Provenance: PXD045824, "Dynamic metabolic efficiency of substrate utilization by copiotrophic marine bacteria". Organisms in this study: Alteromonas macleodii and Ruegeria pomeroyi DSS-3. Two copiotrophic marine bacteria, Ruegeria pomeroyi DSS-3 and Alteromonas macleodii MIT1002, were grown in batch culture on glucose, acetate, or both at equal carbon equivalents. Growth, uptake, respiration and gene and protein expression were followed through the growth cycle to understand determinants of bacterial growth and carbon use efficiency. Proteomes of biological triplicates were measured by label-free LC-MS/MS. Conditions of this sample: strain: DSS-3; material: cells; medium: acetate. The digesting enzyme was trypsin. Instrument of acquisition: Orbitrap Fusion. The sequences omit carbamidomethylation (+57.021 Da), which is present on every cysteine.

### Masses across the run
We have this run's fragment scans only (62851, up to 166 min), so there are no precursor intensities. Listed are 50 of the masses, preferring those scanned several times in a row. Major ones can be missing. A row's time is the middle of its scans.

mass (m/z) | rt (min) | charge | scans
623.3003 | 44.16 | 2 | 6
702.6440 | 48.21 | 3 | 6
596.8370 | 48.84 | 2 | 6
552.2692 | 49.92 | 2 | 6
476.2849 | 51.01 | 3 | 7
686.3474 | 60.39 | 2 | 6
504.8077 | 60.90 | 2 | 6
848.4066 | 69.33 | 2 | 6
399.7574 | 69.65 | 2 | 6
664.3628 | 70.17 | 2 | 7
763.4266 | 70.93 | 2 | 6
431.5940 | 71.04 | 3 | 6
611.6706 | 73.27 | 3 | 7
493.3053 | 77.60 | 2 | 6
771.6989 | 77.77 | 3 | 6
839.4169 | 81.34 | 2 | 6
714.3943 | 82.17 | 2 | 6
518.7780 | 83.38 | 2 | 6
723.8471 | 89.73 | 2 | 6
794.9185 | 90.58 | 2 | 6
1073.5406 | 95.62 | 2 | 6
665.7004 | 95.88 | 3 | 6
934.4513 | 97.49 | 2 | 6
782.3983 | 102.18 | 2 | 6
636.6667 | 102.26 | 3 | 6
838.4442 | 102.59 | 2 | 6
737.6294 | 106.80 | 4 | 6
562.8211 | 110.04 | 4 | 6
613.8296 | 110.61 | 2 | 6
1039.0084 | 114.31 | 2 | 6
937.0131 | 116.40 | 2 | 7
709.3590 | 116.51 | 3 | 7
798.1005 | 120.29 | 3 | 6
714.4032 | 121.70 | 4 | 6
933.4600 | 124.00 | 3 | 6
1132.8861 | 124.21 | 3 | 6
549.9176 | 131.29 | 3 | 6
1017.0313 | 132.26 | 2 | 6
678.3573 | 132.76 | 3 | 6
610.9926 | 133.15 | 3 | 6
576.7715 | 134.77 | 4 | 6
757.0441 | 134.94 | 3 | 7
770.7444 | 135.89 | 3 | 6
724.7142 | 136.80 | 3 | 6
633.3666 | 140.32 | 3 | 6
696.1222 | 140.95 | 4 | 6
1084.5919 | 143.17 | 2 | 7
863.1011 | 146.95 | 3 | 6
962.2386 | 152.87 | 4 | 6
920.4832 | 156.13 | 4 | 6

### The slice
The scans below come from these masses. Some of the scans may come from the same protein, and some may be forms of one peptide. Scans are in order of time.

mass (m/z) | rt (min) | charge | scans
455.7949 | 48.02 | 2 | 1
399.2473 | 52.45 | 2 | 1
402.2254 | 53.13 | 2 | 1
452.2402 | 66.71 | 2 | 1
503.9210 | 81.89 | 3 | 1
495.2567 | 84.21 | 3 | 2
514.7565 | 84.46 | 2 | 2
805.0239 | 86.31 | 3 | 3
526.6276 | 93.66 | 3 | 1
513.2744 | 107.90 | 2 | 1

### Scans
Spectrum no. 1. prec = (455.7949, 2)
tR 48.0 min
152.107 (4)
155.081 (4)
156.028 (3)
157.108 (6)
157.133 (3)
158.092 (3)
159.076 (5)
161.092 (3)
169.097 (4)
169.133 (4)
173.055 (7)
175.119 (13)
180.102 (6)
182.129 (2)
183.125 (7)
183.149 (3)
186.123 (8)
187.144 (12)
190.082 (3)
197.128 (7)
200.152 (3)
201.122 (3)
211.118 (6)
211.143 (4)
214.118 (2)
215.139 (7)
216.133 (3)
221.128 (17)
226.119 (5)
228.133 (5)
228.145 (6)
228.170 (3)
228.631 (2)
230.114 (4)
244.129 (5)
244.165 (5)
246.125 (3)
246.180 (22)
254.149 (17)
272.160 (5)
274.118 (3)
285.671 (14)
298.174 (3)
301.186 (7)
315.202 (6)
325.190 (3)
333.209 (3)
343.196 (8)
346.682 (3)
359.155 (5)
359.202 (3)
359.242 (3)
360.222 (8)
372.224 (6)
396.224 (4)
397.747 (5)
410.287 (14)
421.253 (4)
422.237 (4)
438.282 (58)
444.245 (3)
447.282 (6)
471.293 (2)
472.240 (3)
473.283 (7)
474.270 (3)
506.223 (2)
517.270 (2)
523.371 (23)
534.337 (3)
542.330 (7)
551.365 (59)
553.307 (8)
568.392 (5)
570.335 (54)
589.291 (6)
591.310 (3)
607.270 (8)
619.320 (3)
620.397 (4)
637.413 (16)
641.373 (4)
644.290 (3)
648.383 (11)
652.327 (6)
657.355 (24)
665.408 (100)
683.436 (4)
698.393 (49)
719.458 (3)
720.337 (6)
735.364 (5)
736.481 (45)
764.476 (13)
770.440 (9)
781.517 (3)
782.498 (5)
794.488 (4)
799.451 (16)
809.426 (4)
Peptide call: RAPLLNVK (secure, 99%)
Identified fragments:
665.408  b_6
551.365  b_5
438.282  b_4
736.481  a_7
523.371  a_5
246.180  y_2
637.413  a_6
410.287  a_4
764.476  b_7
648.383  b_6-NH3
360.222  y_3
343.196  y_3-NH3
228.145  b_2
447.282  prec-NH3^2
211.118  b_2-NH3
421.253  b_4-NH3
200.152  a_2
228.170  y_2-H2O
534.337  b_5-NH3
333.209  b_6^2

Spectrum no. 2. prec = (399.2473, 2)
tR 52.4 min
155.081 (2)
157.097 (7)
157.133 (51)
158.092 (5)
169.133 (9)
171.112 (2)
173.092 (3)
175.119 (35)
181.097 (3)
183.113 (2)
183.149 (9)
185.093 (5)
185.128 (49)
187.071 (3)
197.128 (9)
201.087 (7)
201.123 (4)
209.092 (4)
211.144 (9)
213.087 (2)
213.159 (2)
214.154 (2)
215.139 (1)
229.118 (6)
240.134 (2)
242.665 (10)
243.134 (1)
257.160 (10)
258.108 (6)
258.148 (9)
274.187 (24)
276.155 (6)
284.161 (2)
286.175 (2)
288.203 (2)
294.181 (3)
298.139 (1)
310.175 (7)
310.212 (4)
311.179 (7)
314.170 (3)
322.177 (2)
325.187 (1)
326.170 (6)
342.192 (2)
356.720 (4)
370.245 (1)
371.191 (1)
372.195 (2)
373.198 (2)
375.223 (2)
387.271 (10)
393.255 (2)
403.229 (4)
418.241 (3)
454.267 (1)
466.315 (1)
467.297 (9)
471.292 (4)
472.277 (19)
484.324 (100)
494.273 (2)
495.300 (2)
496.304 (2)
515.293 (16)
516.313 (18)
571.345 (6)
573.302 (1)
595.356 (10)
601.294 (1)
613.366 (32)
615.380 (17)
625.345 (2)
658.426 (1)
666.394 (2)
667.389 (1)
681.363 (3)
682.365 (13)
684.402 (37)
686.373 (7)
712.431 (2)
Peptide call: LAEPIVR (secure, 99%)
Identified fragments:
484.324  y_4
157.133  a_2
185.128  b_2
684.402  y_6
175.119  y_1
613.366  y_5
274.187  y_2
257.160  y_2-NH3
387.271  y_3
595.356  y_5-H2O
242.665  y_4^2
467.297  y_4-NH3
183.149  internal PI-CO
211.144  internal PI
201.087  internal AE
158.092  y_1-NH3
310.212  internal PIV
173.092  internal AE-CO
314.170  b_3
666.394  y_6-H2O
213.159  internal IV
286.175  a_3
370.245  y_3-NH3
466.315  y_4-H2O
298.139  internal AEP
Likely interfering peptide: IDVPVEK (2+), giving b_2 229.118, y_2 276.155, y_3 375.223, y_4 472.277, y_5 571.345, y_6 686.373

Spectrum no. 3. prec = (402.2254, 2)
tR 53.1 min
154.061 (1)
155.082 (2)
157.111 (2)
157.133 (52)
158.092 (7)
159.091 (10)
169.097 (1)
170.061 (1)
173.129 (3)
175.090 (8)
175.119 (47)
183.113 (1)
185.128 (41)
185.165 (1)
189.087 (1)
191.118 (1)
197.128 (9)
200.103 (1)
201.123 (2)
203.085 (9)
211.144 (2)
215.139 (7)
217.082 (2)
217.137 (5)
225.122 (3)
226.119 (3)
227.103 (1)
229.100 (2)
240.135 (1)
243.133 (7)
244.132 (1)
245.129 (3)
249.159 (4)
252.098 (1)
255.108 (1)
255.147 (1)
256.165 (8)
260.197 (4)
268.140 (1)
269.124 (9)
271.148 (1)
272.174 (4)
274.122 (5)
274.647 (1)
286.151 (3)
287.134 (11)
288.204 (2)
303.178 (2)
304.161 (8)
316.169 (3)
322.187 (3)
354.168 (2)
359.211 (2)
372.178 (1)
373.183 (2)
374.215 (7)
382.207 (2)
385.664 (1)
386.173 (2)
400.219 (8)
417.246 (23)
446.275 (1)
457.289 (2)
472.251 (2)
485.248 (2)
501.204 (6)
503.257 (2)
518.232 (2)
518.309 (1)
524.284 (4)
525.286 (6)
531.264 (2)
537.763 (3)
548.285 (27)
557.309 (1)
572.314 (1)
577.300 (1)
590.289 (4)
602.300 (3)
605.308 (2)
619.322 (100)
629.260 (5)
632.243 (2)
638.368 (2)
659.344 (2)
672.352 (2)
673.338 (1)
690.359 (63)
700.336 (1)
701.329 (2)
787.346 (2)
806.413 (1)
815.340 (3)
Peptide call: LAAMIER (secure, 99%)
Identified fragments:
619.322  y_5
690.359  y_6
157.133  a_2
175.119  y_1
185.128  b_2
548.285  y_4
417.246  y_3
287.134  y_2-NH3
203.085  internal AM
256.165  b_3
304.161  y_2
400.219  y_3-NH3
175.090  internal AM-CO
243.133  internal IE
158.092  y_1-NH3
215.139  internal IE-CO
274.122  internal AAM
217.137  internal MI-CO
316.169  internal AMI
602.300  y_5-NH3
286.151  y_2-H2O
225.122  internal IE-H2O
245.129  internal MI
531.264  y_4-NH3
672.352  y_6-H2O
673.338  y_6-NH3
274.647  y_4^2

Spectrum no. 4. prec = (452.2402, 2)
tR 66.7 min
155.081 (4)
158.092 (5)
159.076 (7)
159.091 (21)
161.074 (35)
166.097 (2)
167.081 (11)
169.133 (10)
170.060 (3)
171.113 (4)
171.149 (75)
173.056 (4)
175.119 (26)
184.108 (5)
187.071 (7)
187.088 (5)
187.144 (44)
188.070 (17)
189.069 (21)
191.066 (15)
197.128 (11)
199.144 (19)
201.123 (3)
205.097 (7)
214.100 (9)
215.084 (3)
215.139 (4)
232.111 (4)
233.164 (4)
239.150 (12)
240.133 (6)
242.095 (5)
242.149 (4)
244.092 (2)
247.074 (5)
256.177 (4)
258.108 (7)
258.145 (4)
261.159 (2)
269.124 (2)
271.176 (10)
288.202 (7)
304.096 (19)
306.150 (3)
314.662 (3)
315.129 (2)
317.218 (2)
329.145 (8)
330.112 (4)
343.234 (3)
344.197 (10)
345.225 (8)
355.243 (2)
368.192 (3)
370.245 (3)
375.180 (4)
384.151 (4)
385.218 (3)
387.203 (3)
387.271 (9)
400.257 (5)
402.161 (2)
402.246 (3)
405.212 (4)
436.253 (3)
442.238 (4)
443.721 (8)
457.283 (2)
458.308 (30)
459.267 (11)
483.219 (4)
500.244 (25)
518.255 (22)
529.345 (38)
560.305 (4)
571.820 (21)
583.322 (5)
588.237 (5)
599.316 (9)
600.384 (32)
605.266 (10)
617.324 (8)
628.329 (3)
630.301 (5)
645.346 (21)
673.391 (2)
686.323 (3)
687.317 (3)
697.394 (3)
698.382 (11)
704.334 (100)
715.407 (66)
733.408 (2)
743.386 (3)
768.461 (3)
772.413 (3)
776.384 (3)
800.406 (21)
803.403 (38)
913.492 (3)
Peptide call: GMDAAAVLR (secure, 99%)
Identified fragments:
715.407  y_7
529.345  y_5
161.074  a_2
600.384  y_6
458.308  y_4
175.119  y_1
189.069  b_2
304.096  b_3
698.382  y_7-NH3
271.176  y_2-NH3
387.271  y_3
443.721  prec-NH3^2
329.145  internal DAAA
258.108  internal DAA
288.202  y_2
158.092  y_1-NH3
242.149  internal AAV
697.394  y_7-H2O
370.245  y_3-NH3

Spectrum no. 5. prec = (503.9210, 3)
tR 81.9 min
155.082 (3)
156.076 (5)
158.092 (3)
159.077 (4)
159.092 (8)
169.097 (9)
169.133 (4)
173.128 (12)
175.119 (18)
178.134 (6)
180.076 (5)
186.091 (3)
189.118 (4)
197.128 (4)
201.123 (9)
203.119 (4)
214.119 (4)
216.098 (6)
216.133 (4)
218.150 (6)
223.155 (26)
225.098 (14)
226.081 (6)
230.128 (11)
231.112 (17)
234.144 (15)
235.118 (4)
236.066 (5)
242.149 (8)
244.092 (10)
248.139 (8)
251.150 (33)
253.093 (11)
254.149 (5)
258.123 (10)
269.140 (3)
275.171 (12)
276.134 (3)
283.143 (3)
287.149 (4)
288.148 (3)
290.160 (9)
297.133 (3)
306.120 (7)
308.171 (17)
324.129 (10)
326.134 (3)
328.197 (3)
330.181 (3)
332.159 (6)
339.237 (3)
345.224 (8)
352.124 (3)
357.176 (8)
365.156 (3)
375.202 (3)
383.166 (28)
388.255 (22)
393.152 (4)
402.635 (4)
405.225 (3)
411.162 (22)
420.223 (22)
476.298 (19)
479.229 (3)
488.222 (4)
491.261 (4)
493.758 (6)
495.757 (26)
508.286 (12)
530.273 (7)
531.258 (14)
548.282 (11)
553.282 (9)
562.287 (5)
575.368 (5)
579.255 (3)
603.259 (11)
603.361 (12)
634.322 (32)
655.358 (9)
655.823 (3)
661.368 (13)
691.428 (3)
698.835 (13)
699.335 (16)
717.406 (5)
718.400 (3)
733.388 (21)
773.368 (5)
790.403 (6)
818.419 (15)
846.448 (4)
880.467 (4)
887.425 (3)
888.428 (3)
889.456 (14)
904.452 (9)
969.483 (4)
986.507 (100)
Peptide call: ISADHPAYFYGLR (secure, 99%)
Identified fragments:
986.507  y_8
411.162  internal SADH
175.119  y_1
699.335  y_12^2 isotope
818.419  y_6
889.456  y_7
698.835  y_12^2
173.128  a_2
508.286  y_4
324.129  internal ADH
201.123  b_2
655.358  y_5
345.224  y_3
493.758  y_8^2
332.159  internal PAY
254.149  b_3-H2O
562.287  y_9^2
491.261  y_4-NH3
969.483  y_8-NH3
328.197  y_3-NH3
479.229  internal PAYF
158.092  y_1-NH3
Likely interfering peptide: HIGPVVNELQWSK (3+), giving y_2 234.144, b_2 251.150, b_3 308.171, b_4 405.225, y_3 420.223, y_4 548.282, b_6 603.361, y_5 661.368, b_7 717.406, y_6 790.403, b_8 846.448, y_7 904.452

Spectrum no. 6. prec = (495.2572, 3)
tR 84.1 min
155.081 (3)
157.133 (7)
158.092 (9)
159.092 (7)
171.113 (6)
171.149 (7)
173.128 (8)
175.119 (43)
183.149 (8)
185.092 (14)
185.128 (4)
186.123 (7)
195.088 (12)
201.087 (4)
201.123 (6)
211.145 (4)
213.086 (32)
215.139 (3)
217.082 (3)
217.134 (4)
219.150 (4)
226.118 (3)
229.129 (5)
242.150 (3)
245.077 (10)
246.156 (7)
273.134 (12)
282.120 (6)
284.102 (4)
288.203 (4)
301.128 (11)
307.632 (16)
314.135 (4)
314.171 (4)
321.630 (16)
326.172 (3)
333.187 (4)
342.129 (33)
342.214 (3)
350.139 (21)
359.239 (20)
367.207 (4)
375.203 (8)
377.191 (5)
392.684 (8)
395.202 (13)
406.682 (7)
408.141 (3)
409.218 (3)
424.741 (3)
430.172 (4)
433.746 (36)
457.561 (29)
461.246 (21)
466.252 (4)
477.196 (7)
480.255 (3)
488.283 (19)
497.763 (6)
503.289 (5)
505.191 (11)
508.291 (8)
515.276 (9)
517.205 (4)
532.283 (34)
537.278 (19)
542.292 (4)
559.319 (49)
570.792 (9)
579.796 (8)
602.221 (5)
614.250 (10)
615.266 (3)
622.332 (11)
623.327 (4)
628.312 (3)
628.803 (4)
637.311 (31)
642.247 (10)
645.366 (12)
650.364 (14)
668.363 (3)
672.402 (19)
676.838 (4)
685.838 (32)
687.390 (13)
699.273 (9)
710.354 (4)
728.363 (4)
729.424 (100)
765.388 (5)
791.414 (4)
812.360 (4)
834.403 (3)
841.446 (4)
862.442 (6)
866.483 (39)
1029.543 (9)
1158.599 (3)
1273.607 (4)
Peptide call: LPDEYHGLAELAR (secure, 99%)
Identified fragments:
729.424  y_7
559.319  y_5
175.119  y_1
866.483  y_8
433.746  y_8^2
342.129  internal PDE
213.086  internal PD
685.838  y_12^2
637.311  y_11^2
457.561  y_12^3
359.239  y_3
488.283  y_4
672.402  y_6
185.092  internal PD-CO
195.088  internal HG
273.134  internal YH-CO
505.191  internal PDEY
301.128  internal YH
245.077  internal DE
642.247  internal PDEYH
699.273  internal PDEYHG
158.092  y_1-NH3
570.792  y_10-H2O^2
1029.543  y_9
515.276  y_9^2
183.149  a_2
579.796  y_10^2
406.682  b_7^2
246.156  y_2
157.133  internal LA-CO
171.113  internal GL
229.129  y_2-NH3
314.171  internal LAE
201.087  internal AE
430.172  internal EYH
676.838  y_12-H2O^2
211.145  b_2
185.128  internal LA
628.803  y_11-NH3^2
1273.607  y_11
812.360  b_7
542.292  y_5-NH3
342.214  y_3-NH3
628.312  y_11-H2O^2
424.741  y_8-H2O^2
242.150  internal GLA
408.141  internal DEY
326.172  b_3
1158.599  y_10
217.082  internal DE-CO

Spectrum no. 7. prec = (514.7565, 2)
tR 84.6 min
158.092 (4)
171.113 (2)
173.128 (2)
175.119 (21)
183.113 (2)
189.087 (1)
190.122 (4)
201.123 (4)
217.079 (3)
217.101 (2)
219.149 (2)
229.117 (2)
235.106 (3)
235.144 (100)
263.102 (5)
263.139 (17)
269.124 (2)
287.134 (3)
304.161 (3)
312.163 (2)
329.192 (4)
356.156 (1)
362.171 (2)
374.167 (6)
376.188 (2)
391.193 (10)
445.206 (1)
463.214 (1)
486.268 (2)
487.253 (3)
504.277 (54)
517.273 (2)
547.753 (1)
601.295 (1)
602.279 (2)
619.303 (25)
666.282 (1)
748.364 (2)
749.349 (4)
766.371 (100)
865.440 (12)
Peptide call: YVFDLSER (secure, 99%)
Identified fragments:
766.371  y_6
235.144  a_2
504.277  y_4
619.303  y_5
175.119  y_1
263.139  b_2
865.440  y_7
391.193  y_3
374.167  y_3-NH3
263.102  internal FD
201.123  internal LS
158.092  y_1-NH3
749.349  y_6-NH3
235.106  internal FD-CO
304.161  y_2
287.134  y_2-NH3
487.253  y_4-NH3
217.079  internal SE
748.364  y_6-H2O
602.279  y_5-NH3
486.268  y_4-H2O
173.128  internal LS-CO
376.188  internal FDL
229.117  internal DL
362.171  internal VFD
183.113  internal LS-H2O
189.087  internal SE-CO
601.295  y_5-H2O

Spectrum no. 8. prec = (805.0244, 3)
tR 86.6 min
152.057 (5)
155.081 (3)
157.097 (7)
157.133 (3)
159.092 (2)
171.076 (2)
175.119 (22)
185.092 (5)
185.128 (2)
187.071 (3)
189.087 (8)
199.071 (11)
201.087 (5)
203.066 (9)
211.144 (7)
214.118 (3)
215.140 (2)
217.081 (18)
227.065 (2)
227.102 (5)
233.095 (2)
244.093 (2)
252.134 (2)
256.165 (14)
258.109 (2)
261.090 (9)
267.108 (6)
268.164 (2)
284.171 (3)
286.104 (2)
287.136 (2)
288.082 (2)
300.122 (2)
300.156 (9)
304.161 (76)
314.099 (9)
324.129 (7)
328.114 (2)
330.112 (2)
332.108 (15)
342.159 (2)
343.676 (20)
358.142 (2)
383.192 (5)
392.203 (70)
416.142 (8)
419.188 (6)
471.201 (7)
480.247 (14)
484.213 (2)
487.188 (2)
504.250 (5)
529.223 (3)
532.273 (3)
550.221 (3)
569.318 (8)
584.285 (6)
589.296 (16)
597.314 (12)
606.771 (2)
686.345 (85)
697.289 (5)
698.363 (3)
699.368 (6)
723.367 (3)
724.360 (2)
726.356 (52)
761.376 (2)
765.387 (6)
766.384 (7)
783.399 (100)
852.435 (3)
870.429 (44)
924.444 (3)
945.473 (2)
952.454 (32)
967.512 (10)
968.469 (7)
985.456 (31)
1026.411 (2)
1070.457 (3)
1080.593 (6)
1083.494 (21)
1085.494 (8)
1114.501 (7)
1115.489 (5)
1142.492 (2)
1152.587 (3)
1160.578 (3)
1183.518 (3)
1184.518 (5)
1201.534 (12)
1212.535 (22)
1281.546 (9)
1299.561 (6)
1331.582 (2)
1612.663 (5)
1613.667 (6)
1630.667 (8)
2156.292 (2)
Peptide call: AALFGHEPEMESEDSPPGLDER (secure, 99%)
Identified fragments:
783.399  y_7
686.345  y_6
304.161  y_2
392.203  y_7^2
726.356  b_7
870.429  y_8
952.454  b_9
985.456  y_9
175.119  y_1
1212.535  b_11
1083.494  b_10
343.676  y_6^2
217.081  internal ES
589.296  y_5
332.108  internal SED
256.165  b_3
480.247  internal PPGLD
1201.534  y_11
597.314  b_6
199.071  internal ES-H2O
314.099  internal SED-H2O
203.066  internal DS
261.090  internal EM
1281.546  b_12-H2O
569.318  a_6
189.087  internal ES-CO
1630.667  b_15
471.201  internal FGHE
1114.501  y_10
324.129  internal GHE
157.097  internal SP-CO
267.108  internal HE
419.188  y_3
765.387  y_7-H2O
1613.667  b_15-H2O isotope
1299.561  b_12
185.092  internal SP
227.102  internal EP
383.192  internal PGLD
1612.663  b_15-H2O
157.133  internal AL-CO
1183.518  y_11-H2O
532.273  y_4
1070.457  y_19-H2O^2
698.363  a_7
155.081  internal PG
606.771  b_11^2
233.095  internal EM-CO
358.142  internal PEM
185.128  internal AL
487.188  internal EPEM
252.134  internal PPG
268.164  internal PGL
287.136  y_2-NH3

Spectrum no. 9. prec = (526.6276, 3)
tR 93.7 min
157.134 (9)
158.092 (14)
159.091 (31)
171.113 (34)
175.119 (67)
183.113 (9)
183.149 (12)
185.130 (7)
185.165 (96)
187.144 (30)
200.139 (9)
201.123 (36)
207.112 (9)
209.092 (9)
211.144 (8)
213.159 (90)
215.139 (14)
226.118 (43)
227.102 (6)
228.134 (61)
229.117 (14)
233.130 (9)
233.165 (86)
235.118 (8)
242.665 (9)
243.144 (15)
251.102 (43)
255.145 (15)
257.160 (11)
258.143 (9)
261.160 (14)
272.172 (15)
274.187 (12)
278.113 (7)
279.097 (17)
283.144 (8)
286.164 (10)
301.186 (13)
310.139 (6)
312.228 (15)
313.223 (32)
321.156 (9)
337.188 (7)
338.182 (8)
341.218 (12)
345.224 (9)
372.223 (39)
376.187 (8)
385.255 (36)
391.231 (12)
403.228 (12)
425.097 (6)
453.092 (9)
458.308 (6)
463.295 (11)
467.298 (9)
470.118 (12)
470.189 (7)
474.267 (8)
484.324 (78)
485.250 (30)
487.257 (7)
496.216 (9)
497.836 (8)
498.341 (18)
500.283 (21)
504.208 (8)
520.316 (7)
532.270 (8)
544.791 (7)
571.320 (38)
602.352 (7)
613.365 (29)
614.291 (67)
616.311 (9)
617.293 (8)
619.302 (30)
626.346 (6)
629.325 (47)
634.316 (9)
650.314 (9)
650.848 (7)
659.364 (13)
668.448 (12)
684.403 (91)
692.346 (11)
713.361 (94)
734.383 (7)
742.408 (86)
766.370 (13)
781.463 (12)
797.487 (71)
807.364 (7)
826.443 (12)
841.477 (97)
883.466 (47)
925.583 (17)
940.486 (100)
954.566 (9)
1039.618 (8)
Compared with scan 2, this peptide measures about 780.38 Da heavier. The peaks in common include scan 2's y_1, y_2, y_4, y_4^2, y_5 and y_6.
Peptide call: FLDYNKLAEPIVR (secure, 99%)
Identified fragments:
684.403  y_6
233.165  a_2
484.324  y_4
797.487  y_7
175.119  y_1
313.223  internal KLA
613.365  y_5
925.583  y_8
261.160  b_2
158.092  y_1-NH3
659.364  y_11^2
274.187  y_2
463.295  y_8^2
257.160  y_2-NH3
242.665  y_4^2
467.298  y_4-NH3
1039.618  y_9
376.187  b_3
520.316  y_9^2
650.848  y_11-NH3^2
Likely interfering peptide: VLVLEDIPR (2+), giving b_2 213.159, y_2 272.172, b_3 312.228, y_3 385.255, y_4 500.283, y_5 629.325, y_6 742.408, y_7 841.477, y_8 954.566

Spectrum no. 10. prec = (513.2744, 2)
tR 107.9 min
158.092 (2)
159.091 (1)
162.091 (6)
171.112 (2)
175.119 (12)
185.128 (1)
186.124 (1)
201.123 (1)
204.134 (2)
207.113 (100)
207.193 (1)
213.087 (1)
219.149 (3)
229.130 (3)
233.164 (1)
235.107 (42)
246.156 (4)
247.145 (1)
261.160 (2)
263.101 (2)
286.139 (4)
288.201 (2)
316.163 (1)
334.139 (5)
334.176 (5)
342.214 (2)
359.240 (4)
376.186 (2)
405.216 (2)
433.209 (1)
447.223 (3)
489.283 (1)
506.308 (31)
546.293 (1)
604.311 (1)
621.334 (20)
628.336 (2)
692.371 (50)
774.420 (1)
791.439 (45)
Peptide call: SFVADFLAR (secure, 99%)
Identified fragments:
207.113  a_2
692.371  y_6
791.439  y_7
235.107  b_2
506.308  y_4
621.334  y_5
175.119  y_1
334.176  b_3
334.139  internal ADF
246.156  y_2
359.240  y_3
286.139  internal VAD
229.130  y_2-NH3
219.149  internal FV-CO
447.223  internal ADFL
171.112  internal VA
342.214  y_3-NH3
158.092  y_1-NH3
263.101  internal DF
376.186  internal DFL
261.160  internal FL
405.216  b_4
604.311  y_5-NH3
233.164  internal FL-CO
433.209  internal FVAD
489.283  y_4-NH3
247.145  internal FV
185.128  internal LA
316.163  b_3-H2O
774.420  y_7-NH3

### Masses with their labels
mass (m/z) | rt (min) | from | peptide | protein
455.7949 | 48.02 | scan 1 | RAPLLNVK | Uncharacterized protein (Q5LN90)
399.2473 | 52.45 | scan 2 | LAEPIVR | Uncharacterized protein (Q5LN90)
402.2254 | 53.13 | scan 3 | LAAMIER | Uncharacterized protein (Q5LN90)
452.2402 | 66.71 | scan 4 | GMDAAAVLR | Uncharacterized protein (Q5LN90)
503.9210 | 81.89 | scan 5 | ISADHPAYFYGLR | Uncharacterized protein (Q5LN90)
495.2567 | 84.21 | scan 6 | LPDEYHGLAELAR | Uncharacterized protein (Q5LN90)
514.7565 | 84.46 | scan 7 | YVFDLSER | Uncharacterized protein (Q5LN90)
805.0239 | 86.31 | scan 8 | AALFGHEPEMESEDSPPGLDER | Uncharacterized protein (Q5LN90)
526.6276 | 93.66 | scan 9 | FLDYNKLAEPIVR | Uncharacterized protein (Q5LN90)
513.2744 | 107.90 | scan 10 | SFVADFLAR | Uncharacterized protein (Q5LN90)

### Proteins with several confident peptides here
- Scans 1, 2, 3, 4, 5, 6, 7, 8, 9 and 10: 10 peptides of Uncharacterized protein (SPO3322, Q5LN90). These scans cover residues 82-89, 157-163, 241-248, 254-266, 269-277, 314-326, 337-349, 395-403 and 414-435 of its 449 residues.